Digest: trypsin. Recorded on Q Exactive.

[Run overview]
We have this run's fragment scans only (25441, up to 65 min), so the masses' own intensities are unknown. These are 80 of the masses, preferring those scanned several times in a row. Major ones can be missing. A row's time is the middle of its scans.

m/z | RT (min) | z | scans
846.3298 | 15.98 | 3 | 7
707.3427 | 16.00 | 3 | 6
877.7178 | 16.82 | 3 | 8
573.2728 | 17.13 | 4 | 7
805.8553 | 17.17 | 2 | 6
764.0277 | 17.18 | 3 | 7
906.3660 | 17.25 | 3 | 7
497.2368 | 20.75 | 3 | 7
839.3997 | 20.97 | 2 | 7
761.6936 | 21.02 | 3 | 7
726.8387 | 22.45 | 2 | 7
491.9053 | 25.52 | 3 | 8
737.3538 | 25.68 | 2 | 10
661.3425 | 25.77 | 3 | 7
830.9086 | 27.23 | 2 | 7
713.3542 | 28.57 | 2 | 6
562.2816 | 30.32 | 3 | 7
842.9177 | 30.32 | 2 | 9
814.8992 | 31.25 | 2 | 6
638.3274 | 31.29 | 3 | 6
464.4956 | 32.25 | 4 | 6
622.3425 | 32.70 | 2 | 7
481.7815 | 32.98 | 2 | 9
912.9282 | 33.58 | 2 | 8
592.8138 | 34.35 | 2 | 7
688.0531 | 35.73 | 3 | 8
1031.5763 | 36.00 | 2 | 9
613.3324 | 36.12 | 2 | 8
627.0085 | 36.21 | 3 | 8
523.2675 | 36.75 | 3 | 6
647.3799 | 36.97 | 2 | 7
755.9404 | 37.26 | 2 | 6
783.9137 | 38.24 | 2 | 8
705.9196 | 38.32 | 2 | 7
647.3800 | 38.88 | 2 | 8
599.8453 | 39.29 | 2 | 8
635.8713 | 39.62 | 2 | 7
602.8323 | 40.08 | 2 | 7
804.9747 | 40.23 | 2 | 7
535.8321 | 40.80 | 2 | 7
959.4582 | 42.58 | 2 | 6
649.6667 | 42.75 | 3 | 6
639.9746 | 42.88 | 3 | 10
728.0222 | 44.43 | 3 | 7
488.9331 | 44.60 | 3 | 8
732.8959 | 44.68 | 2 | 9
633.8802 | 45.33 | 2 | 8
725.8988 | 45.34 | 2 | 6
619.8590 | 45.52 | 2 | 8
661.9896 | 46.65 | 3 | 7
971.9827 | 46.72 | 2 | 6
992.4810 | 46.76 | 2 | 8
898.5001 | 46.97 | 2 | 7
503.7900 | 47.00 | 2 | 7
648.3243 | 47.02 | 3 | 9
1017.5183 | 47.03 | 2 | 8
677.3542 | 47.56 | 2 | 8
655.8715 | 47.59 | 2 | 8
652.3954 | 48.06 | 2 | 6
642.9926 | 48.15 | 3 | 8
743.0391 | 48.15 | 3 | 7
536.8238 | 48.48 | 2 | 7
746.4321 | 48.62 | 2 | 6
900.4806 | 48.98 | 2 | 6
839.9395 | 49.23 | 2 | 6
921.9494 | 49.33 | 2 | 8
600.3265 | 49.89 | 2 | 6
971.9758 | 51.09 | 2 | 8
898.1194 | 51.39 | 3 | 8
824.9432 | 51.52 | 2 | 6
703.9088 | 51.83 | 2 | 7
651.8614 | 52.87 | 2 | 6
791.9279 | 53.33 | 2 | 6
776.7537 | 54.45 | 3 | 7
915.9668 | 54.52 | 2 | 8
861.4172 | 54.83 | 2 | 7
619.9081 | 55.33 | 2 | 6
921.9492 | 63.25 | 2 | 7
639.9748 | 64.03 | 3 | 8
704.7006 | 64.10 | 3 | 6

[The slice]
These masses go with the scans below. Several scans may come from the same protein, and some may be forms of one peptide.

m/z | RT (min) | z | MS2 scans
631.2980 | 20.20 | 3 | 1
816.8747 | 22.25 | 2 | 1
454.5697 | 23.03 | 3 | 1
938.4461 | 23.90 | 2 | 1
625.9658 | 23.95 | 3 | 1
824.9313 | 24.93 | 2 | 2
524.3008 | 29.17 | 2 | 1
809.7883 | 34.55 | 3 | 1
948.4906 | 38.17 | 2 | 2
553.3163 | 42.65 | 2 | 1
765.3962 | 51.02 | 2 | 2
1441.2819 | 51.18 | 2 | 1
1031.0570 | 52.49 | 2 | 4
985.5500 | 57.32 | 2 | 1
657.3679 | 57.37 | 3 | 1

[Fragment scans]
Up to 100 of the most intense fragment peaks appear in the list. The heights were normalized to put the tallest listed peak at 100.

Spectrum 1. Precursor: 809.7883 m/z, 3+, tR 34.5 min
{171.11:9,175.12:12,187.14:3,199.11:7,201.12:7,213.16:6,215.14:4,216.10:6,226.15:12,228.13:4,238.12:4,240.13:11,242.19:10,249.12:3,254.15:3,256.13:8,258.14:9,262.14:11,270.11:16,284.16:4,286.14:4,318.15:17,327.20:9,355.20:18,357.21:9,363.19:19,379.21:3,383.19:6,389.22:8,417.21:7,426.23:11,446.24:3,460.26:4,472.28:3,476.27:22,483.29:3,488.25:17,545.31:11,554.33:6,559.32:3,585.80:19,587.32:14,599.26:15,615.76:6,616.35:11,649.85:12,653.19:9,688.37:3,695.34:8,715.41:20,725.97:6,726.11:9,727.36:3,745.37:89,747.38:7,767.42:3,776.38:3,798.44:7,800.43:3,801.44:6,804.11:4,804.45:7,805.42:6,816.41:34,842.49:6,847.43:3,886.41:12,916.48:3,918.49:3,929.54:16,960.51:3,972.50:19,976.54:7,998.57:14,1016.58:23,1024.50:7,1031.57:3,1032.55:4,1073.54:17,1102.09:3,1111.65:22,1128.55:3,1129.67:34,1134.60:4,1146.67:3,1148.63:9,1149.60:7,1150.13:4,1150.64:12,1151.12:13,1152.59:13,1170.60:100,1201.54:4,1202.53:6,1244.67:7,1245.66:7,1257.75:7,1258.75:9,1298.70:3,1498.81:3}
Proposed peptide: KPGYVAVTLSLKPTGVAPGDITDK (very strong)
Peaks accounted for:
- int VA, 171.11
- int TL-CO, 187.14
- int PT, 199.11
- int VT, 201.12
- int TL, 215.14
- b2, 226.15
- int GVA, 228.13
- int PTG-H2O, 238.12
- int TGV-H2O, 240.13
- int LK, 242.19
- int PTG, 256.13
- int TGV, 258.14
- y2, 262.14
- int PGD, 270.11
- int GDI, 286.14
- int PGY, 318.15
- int KPT, 327.20
- int PTGV, 355.20
- y3, 363.19
- int PGDI, 383.19
- int PGYV, 417.21
- int PTGVA, 426.23
- b4, 446.24
- y4, 476.27
- int PGYVA, 488.25
- b5, 545.31
- y12 2+, 585.80
- int PGYVAV, 587.32
- b6, 616.35
- y13 2+, 649.85
- b7, 715.41
- y7-H2O, 727.36
- y7, 745.37
- b8-H2O, 798.44
- prec-NH3 3+, 804.11
- prec-NH3 3+ isotope, 804.45
- y8, 816.41
- b9, 929.54
- y10, 972.50
- b20 2+, 976.54
- b10-H2O, 998.57
- b10, 1016.58
- y11, 1073.54
- b11-H2O, 1111.65
- b11, 1129.67
- y23 2+, 1150.13
- y12-H2O, 1152.59
- y12, 1170.60
- b12, 1257.75
- b12 isotope, 1258.75
- y13, 1298.70
- y15, 1498.81

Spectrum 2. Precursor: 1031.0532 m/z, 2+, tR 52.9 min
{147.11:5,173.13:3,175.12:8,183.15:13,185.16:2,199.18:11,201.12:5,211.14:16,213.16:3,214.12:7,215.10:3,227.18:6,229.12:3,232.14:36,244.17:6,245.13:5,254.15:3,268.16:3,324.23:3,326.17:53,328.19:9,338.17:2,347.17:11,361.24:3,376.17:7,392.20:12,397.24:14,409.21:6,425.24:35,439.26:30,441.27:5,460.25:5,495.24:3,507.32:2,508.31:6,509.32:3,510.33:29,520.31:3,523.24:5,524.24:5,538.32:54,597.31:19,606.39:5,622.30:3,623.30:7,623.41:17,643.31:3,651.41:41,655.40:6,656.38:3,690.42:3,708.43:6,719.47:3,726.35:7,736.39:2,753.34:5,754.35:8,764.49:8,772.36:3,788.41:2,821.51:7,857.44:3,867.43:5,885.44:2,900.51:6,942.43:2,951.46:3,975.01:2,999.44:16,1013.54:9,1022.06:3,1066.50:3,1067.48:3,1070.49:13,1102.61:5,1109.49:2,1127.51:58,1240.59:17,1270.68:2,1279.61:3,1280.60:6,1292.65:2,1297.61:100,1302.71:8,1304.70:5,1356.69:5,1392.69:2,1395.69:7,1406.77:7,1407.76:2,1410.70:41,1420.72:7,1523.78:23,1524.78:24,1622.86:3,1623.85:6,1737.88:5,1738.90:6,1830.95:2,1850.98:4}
Proposed peptide: LPLDVLIGLGAGSEEHIDGR (weak); or LPLDVLLGLGAGSEEHIDGR (weak)
I/L variants: identical fragment masses.
Peaks accounted for, assuming the first:
- y1, 175.12
- a2, 183.15
- int VL-CO, 185.16
- int LI-CO, 199.18
- int LD-CO, 201.12
- b2, 211.14
- int VL, 213.16
- int DV, 215.10
- int LI, 227.18
- int LD, 229.12
- y2, 232.14
- b3, 324.23
- int PLD, 326.17
- int LDV, 328.19
- y3, 347.17
- int PLDV, 425.24
- b4, 439.26
- int LDVL, 441.27
- y4, 460.25
- a5, 510.33
- b5-H2O, 520.31
- b5, 538.32
- y5, 597.31
- a6, 623.41
- b6, 651.41
- y6, 726.35
- b7, 764.49
- b8, 821.51
- y8, 942.43
- y9, 999.44
- prec-H2O 2+, 1022.06
- y10, 1070.49
- y11-H2O, 1109.49
- y11, 1127.51
- y12, 1240.59
- y13-H2O, 1279.61
- y13, 1297.61
- y14-H2O, 1392.69
- y14, 1410.70
- y15, 1523.78
- y15 isotope, 1524.78
- y16, 1622.86
- y17, 1737.88

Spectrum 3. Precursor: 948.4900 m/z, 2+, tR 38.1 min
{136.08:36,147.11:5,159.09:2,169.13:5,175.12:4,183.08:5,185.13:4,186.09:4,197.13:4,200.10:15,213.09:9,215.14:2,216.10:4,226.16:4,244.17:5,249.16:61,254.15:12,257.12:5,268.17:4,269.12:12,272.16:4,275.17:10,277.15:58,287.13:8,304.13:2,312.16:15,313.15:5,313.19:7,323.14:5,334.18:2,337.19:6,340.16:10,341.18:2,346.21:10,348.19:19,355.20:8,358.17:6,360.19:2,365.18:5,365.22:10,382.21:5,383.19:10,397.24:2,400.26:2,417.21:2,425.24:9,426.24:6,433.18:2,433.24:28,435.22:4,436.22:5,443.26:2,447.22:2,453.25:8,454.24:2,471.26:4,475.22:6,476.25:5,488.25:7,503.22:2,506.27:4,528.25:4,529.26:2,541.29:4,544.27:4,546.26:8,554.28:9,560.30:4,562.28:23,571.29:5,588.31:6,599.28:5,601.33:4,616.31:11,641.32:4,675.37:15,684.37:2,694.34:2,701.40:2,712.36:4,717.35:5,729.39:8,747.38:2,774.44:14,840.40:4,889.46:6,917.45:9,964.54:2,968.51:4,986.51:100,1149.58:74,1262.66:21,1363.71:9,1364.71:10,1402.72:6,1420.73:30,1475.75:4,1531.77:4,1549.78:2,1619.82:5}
Proposed peptide: YLAQGTIYPDVIESAGAK (very strong)
Peaks accounted for:
- imm. Y, 136.08
- y1, 147.11
- int LA, 185.13
- int QG, 186.09
- int TI-H2O, 197.13
- int AQ, 200.10
- int PD, 213.09
- int TI, 215.14
- int SAG, 216.10
- a2, 249.16
- int GTI-H2O, 254.15
- int AQG, 257.12
- int QGT-H2O, 269.12
- int GTI, 272.16
- y3, 275.17
- b2, 277.15
- int QGT, 287.13
- int PDV, 312.16
- int LAQ, 313.19
- y4, 346.21
- b3, 348.19
- int AQGT, 358.17
- int PDVI, 425.24
- y5, 433.24
- int GTIY, 435.22
- int YPDV, 475.22
- b4, 476.25
- y6-H2O, 544.27
- int PDVIE, 554.28
- y6, 562.28
- b6-H2O, 616.31
- y7, 675.37
- b7-H2O, 729.39
- y8, 774.44
- y9, 889.46
- y10-H2O, 968.51
- y10, 986.51
- y11, 1149.58
- y12, 1262.66
- y13, 1363.71
- y13 isotope, 1364.71
- y14-H2O, 1402.72
- y14, 1420.73
- y15-NH3, 1531.77
- y16, 1619.82

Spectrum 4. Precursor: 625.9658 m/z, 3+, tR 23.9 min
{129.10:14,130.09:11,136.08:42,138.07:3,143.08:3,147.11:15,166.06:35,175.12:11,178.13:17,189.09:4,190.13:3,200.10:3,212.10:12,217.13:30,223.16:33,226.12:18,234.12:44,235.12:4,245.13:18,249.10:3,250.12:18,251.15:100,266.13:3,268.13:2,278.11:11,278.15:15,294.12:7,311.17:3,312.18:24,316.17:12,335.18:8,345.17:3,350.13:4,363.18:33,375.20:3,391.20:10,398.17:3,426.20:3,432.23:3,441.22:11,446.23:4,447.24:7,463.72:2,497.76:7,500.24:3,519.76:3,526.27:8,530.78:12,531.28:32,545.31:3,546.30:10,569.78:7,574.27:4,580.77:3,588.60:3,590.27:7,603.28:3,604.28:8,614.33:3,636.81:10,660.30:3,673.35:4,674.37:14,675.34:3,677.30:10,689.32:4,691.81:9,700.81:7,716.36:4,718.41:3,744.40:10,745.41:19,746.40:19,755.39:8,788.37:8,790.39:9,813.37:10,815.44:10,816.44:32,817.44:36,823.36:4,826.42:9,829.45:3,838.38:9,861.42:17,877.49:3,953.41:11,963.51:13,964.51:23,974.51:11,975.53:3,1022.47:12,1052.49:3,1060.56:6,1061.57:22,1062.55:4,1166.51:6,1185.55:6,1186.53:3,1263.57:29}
Proposed peptide: LHPQHPNVDYAYYMK (very strong)
Peaks accounted for:
- y1-H2O, 129.10
- y1-NH3, 130.09
- imm. Y, 136.08
- y1, 147.11
- a2, 223.16
- b2, 251.15
- y2, 278.15
- int PNV, 311.17
- int DYA, 350.13
- int HPQ, 363.18
- int YAY, 398.17
- int PNVD, 426.20
- y3, 441.22
- int HPQH, 500.24
- b9 2+, 519.76
- int PQHPN, 574.27
- y4, 604.28
- b11 2+, 636.81
- int PNVDYA, 660.30
- y11-H2O 2+, 691.81
- y11 2+, 700.81
- y13 2+, 813.37
- y6, 838.38
- y7, 953.41
- y8, 1052.49
- y9, 1166.51
- y10, 1263.57

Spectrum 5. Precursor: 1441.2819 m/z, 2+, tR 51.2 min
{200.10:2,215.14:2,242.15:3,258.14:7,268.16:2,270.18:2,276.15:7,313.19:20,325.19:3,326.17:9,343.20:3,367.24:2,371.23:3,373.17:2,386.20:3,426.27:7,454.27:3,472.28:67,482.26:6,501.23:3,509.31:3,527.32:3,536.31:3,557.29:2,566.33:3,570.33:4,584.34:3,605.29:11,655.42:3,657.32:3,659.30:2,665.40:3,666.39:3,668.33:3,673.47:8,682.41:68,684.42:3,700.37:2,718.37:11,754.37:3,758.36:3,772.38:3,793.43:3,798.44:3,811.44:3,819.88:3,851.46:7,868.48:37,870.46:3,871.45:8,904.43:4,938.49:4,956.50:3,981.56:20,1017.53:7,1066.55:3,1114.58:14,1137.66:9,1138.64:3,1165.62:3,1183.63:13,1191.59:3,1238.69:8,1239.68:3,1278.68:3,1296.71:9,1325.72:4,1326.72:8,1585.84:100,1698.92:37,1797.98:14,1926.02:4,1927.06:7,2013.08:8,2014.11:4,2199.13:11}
Proposed peptide: LAQLTGVDASQVLPYSTGVIGEPLPVEK (very strong)
Peaks accounted for:
- int AQ, 200.10
- int LT, 215.14
- int QL, 242.15
- y2-H2O, 258.14
- int GVI, 270.18
- y2, 276.15
- b3, 313.19
- int QLT-H2O, 325.19
- int PVE, 326.17
- int QLT, 343.20
- int TGVD, 373.17
- int ASQV, 386.20
- b4, 426.27
- y4-H2O, 454.27
- y4, 472.28
- b5-H2O, 509.31
- b5, 527.32
- int PLPVE, 536.31
- b6-H2O, 566.33
- b6, 584.34
- int PYSTGV, 605.29
- b7-H2O, 665.40
- b7-NH3, 666.39
- y6, 682.41
- y15 2+, 793.43
- b8, 798.44
- b9-H2O, 851.46
- y8, 868.48
- b10-H2O, 938.49
- b10, 956.50
- y9, 981.56
- b11-H2O, 1066.55
- y11, 1137.66
- b12-H2O, 1165.62
- b12, 1183.63
- y12, 1238.69
- b13, 1296.71
- y13, 1325.72
- y15, 1585.84
- y16, 1698.92
- y17, 1797.98
- y19, 2013.08
- b20, 2014.11
- y21, 2199.13

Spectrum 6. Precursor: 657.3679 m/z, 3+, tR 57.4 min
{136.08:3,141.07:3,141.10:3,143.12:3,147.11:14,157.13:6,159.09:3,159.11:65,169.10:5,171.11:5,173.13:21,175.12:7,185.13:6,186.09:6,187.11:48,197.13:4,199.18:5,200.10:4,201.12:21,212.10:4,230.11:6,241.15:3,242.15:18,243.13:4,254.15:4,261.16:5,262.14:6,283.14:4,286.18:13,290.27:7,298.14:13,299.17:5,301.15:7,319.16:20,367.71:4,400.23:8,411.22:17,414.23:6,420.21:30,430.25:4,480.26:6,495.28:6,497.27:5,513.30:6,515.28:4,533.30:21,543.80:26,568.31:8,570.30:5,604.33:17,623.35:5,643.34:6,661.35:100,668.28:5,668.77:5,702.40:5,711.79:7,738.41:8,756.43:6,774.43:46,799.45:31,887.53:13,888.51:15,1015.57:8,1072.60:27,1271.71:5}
Proposed peptide: SVVTGAAIGAAGGALLGALTGDK (very strong)
Peaks accounted for:
- int IG-CO, 143.12
- y1, 147.11
- int AI-CO, 157.13
- a2, 159.11
- b2-H2O, 169.10
- int IG, 171.11
- int VT-CO, 173.13
- int AI, 185.13
- int AGG, 186.09
- b2, 187.11
- int GAA, 200.10
- int VT, 201.12
- int TGA-H2O, 212.10
- int TGA, 230.11
- int AIG, 242.15
- y2, 262.14
- b3, 286.18
- int GGAL, 299.17
- y3-H2O, 301.15
- y3, 319.16
- y4, 420.21
- b6-H2O, 497.27
- b6, 515.28
- y5, 533.30
- b7-H2O, 568.31
- y6, 604.33
- y7-H2O, 643.34
- y7, 661.35
- b9-H2O, 738.41
- b9, 756.43
- y8, 774.43
- y9, 887.53
- y11, 1015.57
- y12, 1072.60
- y15, 1271.71

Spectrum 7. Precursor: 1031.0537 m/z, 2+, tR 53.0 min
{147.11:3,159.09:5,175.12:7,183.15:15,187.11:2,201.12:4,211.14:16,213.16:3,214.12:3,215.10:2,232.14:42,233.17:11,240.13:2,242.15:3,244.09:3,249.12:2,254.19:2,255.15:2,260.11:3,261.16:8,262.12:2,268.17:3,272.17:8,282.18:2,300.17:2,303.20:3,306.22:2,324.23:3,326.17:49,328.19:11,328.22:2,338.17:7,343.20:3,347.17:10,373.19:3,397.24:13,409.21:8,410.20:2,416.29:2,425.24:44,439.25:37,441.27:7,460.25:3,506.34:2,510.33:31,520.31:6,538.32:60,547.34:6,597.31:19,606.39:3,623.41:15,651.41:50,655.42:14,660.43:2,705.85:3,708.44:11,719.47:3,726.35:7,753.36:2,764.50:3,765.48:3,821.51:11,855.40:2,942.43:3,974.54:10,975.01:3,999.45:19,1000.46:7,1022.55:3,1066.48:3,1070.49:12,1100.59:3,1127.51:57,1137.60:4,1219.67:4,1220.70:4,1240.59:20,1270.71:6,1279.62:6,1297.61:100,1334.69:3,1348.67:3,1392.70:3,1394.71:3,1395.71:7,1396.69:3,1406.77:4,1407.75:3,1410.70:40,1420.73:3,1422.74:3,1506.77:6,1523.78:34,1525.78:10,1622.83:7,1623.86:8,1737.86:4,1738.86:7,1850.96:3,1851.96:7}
Proposed peptide: LPLDVLIGLGAGSEEHIDGR (weak); or LPLDVLLGLGAGSEEHIDGR (weak)
I/L variants: identical fragment masses.
Peaks accounted for, assuming the first:
- y1, 175.12
- a2, 183.15
- int DV-CO, 187.11
- b2, 211.14
- int VL, 213.16
- int DV, 215.10
- y2, 232.14
- int LGA, 242.15
- b3-H2O, 306.22
- b3, 324.23
- int PLD, 326.17
- int LDV, 328.19
- y3, 347.17
- int PLDV, 425.24
- b4, 439.25
- int LDVL, 441.27
- y4, 460.25
- a5, 510.33
- b5-H2O, 520.31
- b5, 538.32
- y5, 597.31
- a6, 623.41
- b6, 651.41
- y14 2+, 705.85
- y6, 726.35
- b7, 764.50
- b8, 821.51
- y7, 855.40
- y8, 942.43
- y9, 999.45
- prec-NH3 2+, 1022.55
- y10, 1070.49
- y11, 1127.51
- y12, 1240.59
- y13-H2O, 1279.62
- y13, 1297.61
- y14-H2O, 1392.70
- y14, 1410.70
- y15-NH3, 1506.77
- y15, 1523.78
- y16, 1622.83
- y17, 1737.86
- y17 isotope, 1738.86
- y18, 1850.96
- y18 isotope, 1851.96

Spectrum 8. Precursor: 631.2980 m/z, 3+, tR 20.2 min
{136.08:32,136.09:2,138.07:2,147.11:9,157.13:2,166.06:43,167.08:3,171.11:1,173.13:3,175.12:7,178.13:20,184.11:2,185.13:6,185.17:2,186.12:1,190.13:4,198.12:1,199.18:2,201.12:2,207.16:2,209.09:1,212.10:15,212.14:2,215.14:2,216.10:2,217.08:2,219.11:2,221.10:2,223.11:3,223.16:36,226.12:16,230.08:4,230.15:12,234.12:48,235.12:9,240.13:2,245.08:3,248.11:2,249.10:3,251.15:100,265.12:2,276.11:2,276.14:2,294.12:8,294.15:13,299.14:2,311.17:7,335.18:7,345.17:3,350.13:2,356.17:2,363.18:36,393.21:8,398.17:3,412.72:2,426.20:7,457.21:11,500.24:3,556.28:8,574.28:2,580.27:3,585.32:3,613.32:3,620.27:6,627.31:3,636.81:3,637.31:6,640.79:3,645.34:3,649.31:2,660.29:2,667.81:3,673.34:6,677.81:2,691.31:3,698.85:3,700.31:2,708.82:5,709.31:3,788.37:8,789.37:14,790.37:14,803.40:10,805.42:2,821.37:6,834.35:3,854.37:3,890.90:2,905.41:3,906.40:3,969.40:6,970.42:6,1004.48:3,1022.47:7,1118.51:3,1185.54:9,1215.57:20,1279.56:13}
Against scan 4, this peptide measures about 16.00 Da heavier. The peaks in common include scan 4's b2, b11 2+ and y1. Moved by the same mass: that scan's y2 to 294.15, y3 to 457.21, y4 to 620.27, y6 to 854.37, y7 to 969.40.
Proposed peptide: LHPQHPNVDYAYYM[Oxidation]K (very strong)
Peaks accounted for:
- imm. Y, 136.08
- y1, 147.11
- a2, 223.16
- y2-CH4SO, 230.15
- b2, 251.15
- y2-H2O, 276.14
- y2, 294.15
- int PNV, 311.17
- int DYA, 350.13
- int HPQ, 363.18
- y3-CH4SO, 393.21
- int YAY, 398.17
- b7 2+, 412.72
- int PNVD, 426.20
- y3, 457.21
- int HPQH, 500.24
- y4-CH4SO, 556.28
- a5, 585.32
- b5, 613.32
- y4, 620.27
- y5-CH4SO, 627.31
- b11 2+, 636.81
- int PNVDYA, 660.29
- int PQHPNV, 673.34
- y5, 691.31
- y11-NH3 2+, 700.31
- y11 2+, 708.82
- y13-CH4SO 2+, 789.37
- y6-CH4SO, 790.37
- y13 2+, 821.37
- y6, 854.37
- y7-CH4SO, 905.41
- y7, 969.40
- y8-CH4SO, 1004.48
- y9-CH4SO, 1118.51
- y10-CH4SO, 1215.57
- y10, 1279.56

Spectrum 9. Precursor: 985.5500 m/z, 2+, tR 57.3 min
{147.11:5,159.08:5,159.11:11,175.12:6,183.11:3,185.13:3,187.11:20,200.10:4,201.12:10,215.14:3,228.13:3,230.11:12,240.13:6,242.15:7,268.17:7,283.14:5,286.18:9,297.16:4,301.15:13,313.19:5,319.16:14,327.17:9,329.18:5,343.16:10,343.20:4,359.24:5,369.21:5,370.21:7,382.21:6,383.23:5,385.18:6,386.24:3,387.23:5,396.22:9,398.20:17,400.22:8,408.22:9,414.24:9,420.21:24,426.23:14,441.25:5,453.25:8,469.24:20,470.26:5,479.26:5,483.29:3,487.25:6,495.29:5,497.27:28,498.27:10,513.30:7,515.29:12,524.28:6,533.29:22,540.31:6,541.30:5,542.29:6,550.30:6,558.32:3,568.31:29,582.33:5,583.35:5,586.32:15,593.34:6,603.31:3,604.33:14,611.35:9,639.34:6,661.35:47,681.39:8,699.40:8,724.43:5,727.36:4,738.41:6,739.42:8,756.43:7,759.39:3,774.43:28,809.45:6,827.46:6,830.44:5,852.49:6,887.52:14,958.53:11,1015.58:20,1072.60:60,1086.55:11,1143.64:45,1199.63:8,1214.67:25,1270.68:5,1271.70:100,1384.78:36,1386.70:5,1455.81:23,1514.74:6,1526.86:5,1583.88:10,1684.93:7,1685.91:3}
The same neutral mass as scan 6, at another charge and at about the same time. Shared peaks include scan 6's y5, y6, y7, y8, y9, y11, y12 and y15.
Proposed peptide: SVVTGAAIGAAGGALLGALTGDK (very strong)
Peaks accounted for:
- y1, 147.11
- int TG, 159.08
- a2, 159.11
- int VT-H2O, 183.11
- int AI, 185.13
- b2, 187.11
- int GAA, 200.10
- int VT, 201.12
- int LT, 215.14
- int TGA, 230.11
- int AIG, 242.15
- b3-H2O, 268.17
- b3, 286.18
- y3-H2O, 301.15
- int GAAI, 313.19
- y3, 319.16
- int VTGA, 329.18
- int GALT, 343.20
- b4-H2O, 369.21
- b4, 387.23
- y4, 420.21
- b5-H2O, 426.23
- b6-H2O, 497.27
- b6, 515.29
- y5, 533.29
- a7, 558.32
- b7-H2O, 568.31
- b7, 586.32
- y6, 604.33
- y7, 661.35
- b8-H2O, 681.39
- b8, 699.40
- b9-H2O, 738.41
- b9, 756.43
- y8, 774.43
- b10-H2O, 809.45
- b10, 827.46
- y9, 887.52
- y11, 1015.58
- y12, 1072.60
- y13, 1143.64
- y14, 1214.67
- y15, 1271.70
- y16, 1384.78
- y17, 1455.81
- y18, 1526.86
- y19, 1583.88
- y20, 1684.93

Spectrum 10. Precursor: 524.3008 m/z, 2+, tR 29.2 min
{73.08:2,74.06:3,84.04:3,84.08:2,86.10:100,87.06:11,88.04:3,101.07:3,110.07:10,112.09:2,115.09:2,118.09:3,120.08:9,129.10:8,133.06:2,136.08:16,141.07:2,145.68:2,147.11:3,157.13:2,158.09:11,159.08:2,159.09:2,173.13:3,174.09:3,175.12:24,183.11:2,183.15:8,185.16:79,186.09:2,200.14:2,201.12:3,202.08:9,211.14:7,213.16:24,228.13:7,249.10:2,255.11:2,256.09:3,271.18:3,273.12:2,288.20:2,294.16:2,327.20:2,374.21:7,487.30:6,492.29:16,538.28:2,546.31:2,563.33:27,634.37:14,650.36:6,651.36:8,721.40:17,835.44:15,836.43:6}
Proposed peptide: VLNSAAGFLR (very strong)
Peaks accounted for:
- imm. L/I, 86.10
- imm. N, 87.06
- imm. R-NH3, 112.09
- imm. F, 120.08
- int SA-H2O, 141.07
- y1-NH3, 158.09
- int SA, 159.08
- int NS-CO, 174.09
- y1, 175.12
- a2, 185.16
- int LN-CO, 200.14
- int NS, 202.08
- b2, 213.16
- int LN, 228.13
- int NSA-H2O, 255.11
- y2-NH3, 271.18
- int NSA, 273.12
- y2, 288.20
- b3, 327.20
- y4, 492.29
- y5-NH3, 546.31
- y5, 563.33
- y6, 634.37
- y7, 721.40
- y8, 835.44
Probably co-isolated: GVHVVTVNDYLAQR, 3+, precursor 524.28. Ions: b3 294.16, y3 374.21, y4 487.30, y5 650.36

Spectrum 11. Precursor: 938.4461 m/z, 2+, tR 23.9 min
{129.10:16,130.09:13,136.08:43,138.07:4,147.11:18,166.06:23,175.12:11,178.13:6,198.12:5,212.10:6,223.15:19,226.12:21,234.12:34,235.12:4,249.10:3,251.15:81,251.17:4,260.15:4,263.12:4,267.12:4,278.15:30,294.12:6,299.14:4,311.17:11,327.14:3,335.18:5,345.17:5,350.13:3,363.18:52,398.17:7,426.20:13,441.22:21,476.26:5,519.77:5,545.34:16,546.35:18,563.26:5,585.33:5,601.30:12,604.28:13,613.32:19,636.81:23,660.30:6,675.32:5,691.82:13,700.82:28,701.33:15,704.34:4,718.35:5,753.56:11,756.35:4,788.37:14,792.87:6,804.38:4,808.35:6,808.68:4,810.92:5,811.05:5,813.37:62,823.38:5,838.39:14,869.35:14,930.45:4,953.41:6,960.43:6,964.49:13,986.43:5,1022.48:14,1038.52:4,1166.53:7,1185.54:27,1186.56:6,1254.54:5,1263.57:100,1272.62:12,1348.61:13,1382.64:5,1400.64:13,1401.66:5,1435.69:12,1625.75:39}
The same neutral mass as scan 4, in a different charge state and at about the same time. Recurring here: that scan's y3, y4, y6, y7, y9, y10, y11 2+ and y13 2+.
Proposed peptide: LHPQHPNVDYAYYMK (very strong)
Peaks accounted for:
- y1-H2O, 129.10
- y1-NH3, 130.09
- imm. Y, 136.08
- y1, 147.11
- int PQ-CO, 198.12
- int PN, 212.10
- a2, 223.15
- int PQ, 226.12
- int HP, 235.12
- b2, 251.15
- y2-H2O, 260.15
- y2, 278.15
- int YY-CO, 299.14
- int PNV, 311.17
- int YY, 327.14
- int DYA, 350.13
- int HPQ, 363.18
- int PNVD, 426.20
- y3, 441.22
- b4, 476.26
- b9 2+, 519.77
- a5, 585.33
- b10 2+, 601.30
- y4, 604.28
- b5, 613.32
- b11 2+, 636.81
- int PNVDYA, 660.30
- y5, 675.32
- y11-H2O 2+, 691.82
- y11 2+, 700.82
- b12 2+, 718.35
- y12-NH3 2+, 756.35
- y13-H2O 2+, 804.38
- y13 2+, 813.37
- y6, 838.39
- y7, 953.41
- b9, 1038.52
- y9, 1166.53
- y10, 1263.57
- b11, 1272.62
- y11-H2O, 1382.64
- y11, 1400.64
- b12, 1435.69
- y13, 1625.75

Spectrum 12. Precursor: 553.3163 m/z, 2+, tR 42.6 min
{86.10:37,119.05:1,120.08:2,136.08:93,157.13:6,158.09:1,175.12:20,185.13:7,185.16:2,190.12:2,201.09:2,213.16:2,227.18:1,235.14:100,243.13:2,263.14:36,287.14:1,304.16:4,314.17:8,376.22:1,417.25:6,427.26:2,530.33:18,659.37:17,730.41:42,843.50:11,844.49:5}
Proposed peptide: YVIAELLER (very strong)
Peaks accounted for:
- imm. L/I, 86.10
- imm. Y, 136.08
- int IA-CO, 157.13
- y1-NH3, 158.09
- y1, 175.12
- int IA, 185.13
- int VI-CO, 185.16
- int AE, 201.09
- int VI, 213.16
- int LL, 227.18
- a2, 235.14
- int EL, 243.13
- b2, 263.14
- y2-NH3, 287.14
- y2, 304.16
- int IAE, 314.17
- b3, 376.22
- y3, 417.25
- int IAEL, 427.26
- y4, 530.33
- y5, 659.37
- y6, 730.41
- y7, 843.50

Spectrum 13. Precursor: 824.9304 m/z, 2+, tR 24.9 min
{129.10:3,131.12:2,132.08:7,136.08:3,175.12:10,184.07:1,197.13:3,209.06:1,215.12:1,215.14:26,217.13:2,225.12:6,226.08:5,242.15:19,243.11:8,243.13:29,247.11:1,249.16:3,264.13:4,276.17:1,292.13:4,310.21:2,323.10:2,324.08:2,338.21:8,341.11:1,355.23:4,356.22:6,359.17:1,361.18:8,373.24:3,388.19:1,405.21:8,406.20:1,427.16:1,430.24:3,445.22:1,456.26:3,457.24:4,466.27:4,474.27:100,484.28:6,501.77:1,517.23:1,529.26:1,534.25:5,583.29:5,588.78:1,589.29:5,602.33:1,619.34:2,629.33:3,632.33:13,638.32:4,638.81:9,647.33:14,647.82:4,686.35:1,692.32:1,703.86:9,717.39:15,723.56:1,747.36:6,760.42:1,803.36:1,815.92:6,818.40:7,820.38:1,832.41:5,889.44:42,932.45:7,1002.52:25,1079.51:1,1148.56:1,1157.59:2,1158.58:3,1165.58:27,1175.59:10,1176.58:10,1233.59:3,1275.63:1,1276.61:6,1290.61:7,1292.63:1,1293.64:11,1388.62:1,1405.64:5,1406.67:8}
Proposed peptide: EIIQYIGDKDPTTR (very strong)
Peaks accounted for:
- imm. Y, 136.08
- y1, 175.12
- a2, 215.14
- b2-H2O, 225.12
- int IQ, 242.15
- b2, 243.13
- int QY-CO, 264.13
- y2, 276.17
- int QY, 292.13
- b3-H2O, 338.21
- int IIQ, 355.23
- b3, 356.22
- int IQY, 405.21
- y8 2+, 445.22
- y4-H2O, 456.26
- y4-NH3, 457.24
- b4-H2O, 466.27
- y4, 474.27
- b4, 484.28
- y9 2+, 501.77
- y10 2+, 583.29
- y5, 589.29
- b5-H2O, 629.33
- y11-H2O 2+, 638.32
- y11-NH3 2+, 638.81
- y12 2+, 703.86
- y6, 717.39
- b6, 760.42
- prec-H2O 2+, 815.92
- y7, 832.41
- y8, 889.44
- y9, 1002.52
- y10-NH3, 1148.56
- b10-H2O, 1157.59
- y10, 1165.58
- b10, 1175.59
- y11-H2O, 1275.63
- y11-NH3, 1276.61
- y11, 1293.64

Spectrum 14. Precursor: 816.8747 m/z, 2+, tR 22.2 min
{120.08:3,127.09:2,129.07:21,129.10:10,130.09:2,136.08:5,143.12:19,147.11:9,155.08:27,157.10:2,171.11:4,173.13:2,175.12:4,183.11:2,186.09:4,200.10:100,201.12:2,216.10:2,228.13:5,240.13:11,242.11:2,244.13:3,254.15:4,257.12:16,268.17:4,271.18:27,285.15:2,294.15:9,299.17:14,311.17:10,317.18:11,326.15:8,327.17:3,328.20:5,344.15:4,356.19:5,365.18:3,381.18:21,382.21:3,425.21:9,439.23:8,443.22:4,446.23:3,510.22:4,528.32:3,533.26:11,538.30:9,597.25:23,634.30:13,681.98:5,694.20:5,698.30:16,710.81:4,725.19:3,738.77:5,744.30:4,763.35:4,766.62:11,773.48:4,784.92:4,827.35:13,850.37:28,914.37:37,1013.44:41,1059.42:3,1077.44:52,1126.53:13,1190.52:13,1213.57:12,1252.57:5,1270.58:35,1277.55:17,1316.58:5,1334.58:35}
Proposed peptide: GAAVGSLYSETSESM[Oxidation]K (very strong)
Peaks accounted for:
- b2, 129.07
- y1-H2O, 129.10
- y1-NH3, 130.09
- imm. Y, 136.08
- int AV-CO, 143.12
- y1, 147.11
- int VG, 157.10
- int AV, 171.11
- int SL-CO, 173.13
- int SL-H2O, 183.11
- b3, 200.10
- int SL, 201.12
- int AVG, 228.13
- int VGS, 244.13
- a4, 271.18
- y2, 294.15
- b4, 299.17
- y3-CH4SO, 317.18
- a5, 328.20
- b5, 356.19
- y3, 381.18
- b6-H2O, 425.21
- b6, 443.22
- y4-CH4SO, 446.23
- y4, 510.22
- y5-CH4SO, 533.26
- b7-H2O, 538.30
- y5, 597.25
- y6-CH4SO, 634.30
- y6, 698.30
- y7-CH4SO, 763.35
- y7, 827.35
- y8-CH4SO, 850.37
- y8, 914.37
- y9-CH4SO, 1013.44
- y9-H2O, 1059.42
- y9, 1077.44
- y10-CH4SO, 1126.53
- y10, 1190.52
- y11-CH4SO, 1213.57
- b13, 1252.57
- y12-CH4SO, 1270.58
- y11, 1277.55
- y12, 1334.58

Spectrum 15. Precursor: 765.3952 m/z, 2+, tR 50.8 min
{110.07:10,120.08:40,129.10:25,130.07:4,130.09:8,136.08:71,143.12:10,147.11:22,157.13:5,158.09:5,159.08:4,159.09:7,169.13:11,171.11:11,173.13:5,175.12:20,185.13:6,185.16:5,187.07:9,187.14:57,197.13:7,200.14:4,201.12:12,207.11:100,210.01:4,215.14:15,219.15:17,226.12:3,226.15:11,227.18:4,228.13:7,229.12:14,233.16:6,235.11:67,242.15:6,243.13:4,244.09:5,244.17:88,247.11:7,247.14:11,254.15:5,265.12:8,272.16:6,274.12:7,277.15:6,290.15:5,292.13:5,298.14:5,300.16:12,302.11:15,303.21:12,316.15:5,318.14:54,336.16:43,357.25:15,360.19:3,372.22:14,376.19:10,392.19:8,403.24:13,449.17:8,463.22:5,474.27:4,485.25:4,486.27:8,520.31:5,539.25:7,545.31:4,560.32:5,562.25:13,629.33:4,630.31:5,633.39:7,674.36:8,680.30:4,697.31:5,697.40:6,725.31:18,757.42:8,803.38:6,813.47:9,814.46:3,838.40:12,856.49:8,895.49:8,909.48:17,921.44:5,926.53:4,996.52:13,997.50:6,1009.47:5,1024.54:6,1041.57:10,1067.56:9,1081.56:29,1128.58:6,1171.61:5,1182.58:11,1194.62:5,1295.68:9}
Proposed peptide: AYTIGEFDLYIPK (very strong)
Peaks accounted for:
- imm. F, 120.08
- y1-H2O, 129.10
- y1-NH3, 130.09
- imm. Y, 136.08
- int IG-CO, 143.12
- y1, 147.11
- int GE-CO, 159.08
- int IG, 171.11
- int GE, 187.07
- int TI-CO, 187.14
- int TI-H2O, 197.13
- int DL-CO, 201.12
- a2, 207.11
- int TI, 215.14
- y2-H2O, 226.15
- int DL, 229.12
- b2, 235.11
- y2, 244.17
- int YT-H2O, 247.11
- int TIG-H2O, 254.15
- int YT, 265.12
- int TIG, 272.16
- int LY, 277.15
- int IGE, 300.16
- b3-H2O, 318.14
- b3, 336.16
- y3, 357.25
- int FDL, 376.19
- int GEFD, 449.17
- y4, 520.31
- int FDLY, 539.25
- y5, 633.39
- y7, 895.49
- y8, 1024.54
- y9, 1081.56
- y11, 1295.68

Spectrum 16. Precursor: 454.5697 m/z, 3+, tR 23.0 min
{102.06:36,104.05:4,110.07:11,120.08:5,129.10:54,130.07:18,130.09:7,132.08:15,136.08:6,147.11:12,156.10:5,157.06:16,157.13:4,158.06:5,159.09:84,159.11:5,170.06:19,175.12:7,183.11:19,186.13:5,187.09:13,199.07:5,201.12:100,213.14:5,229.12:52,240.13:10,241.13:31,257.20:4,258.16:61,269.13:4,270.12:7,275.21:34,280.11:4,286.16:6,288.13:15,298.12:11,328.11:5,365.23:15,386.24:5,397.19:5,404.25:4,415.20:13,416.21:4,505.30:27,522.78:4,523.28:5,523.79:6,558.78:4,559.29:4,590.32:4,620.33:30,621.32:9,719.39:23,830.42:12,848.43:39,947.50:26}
Proposed peptide: VEWVEVDTEKK (very strong)
Peaks accounted for:
- imm. E, 102.06
- y1-H2O, 129.10
- y1-NH3, 130.09
- y1, 147.11
- imm. W, 159.09
- a2, 201.12
- b2, 229.12
- y2-H2O, 257.20
- int WV-CO, 258.16
- y2, 275.21
- int WV, 286.16
- y3-H2O, 386.24
- b3-H2O, 397.19
- y3, 404.25
- b3, 415.20
- y7-NH3 2+, 416.21
- y4, 505.30
- y9-NH3 2+, 558.78
- y5, 620.33
- y6, 719.39
- y7-H2O, 830.42
- y7, 848.43
- y8, 947.50

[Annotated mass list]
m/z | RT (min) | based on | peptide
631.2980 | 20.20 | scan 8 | LHPQHPNVDYAYYM[Oxidation]K
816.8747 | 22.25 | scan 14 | GAAVGSLYSETSESM[Oxidation]K
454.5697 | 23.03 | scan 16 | VEWVEVDTEKK
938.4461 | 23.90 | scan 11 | LHPQHPNVDYAYYMK
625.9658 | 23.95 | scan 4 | LHPQHPNVDYAYYMK
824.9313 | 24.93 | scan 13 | EIIQYIGDKDPTTR
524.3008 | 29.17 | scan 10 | VLNSAAGFLR
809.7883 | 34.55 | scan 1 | KPGYVAVTLSLKPTGVAPGDITDK
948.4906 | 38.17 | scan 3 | YLAQGTIYPDVIESAGAK
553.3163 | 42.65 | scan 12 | YVIAELLER
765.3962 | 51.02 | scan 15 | AYTIGEFDLYIPK
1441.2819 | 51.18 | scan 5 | LAQLTGVDASQVLPYSTGVIGEPLPVEK
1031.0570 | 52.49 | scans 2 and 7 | LPLDVLIGLGAGSEEHIDGR (I or L uncertain)
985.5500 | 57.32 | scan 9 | SVVTGAAIGAAGGALLGALTGDK
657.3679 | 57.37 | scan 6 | SVVTGAAIGAAGGALLGALTGDK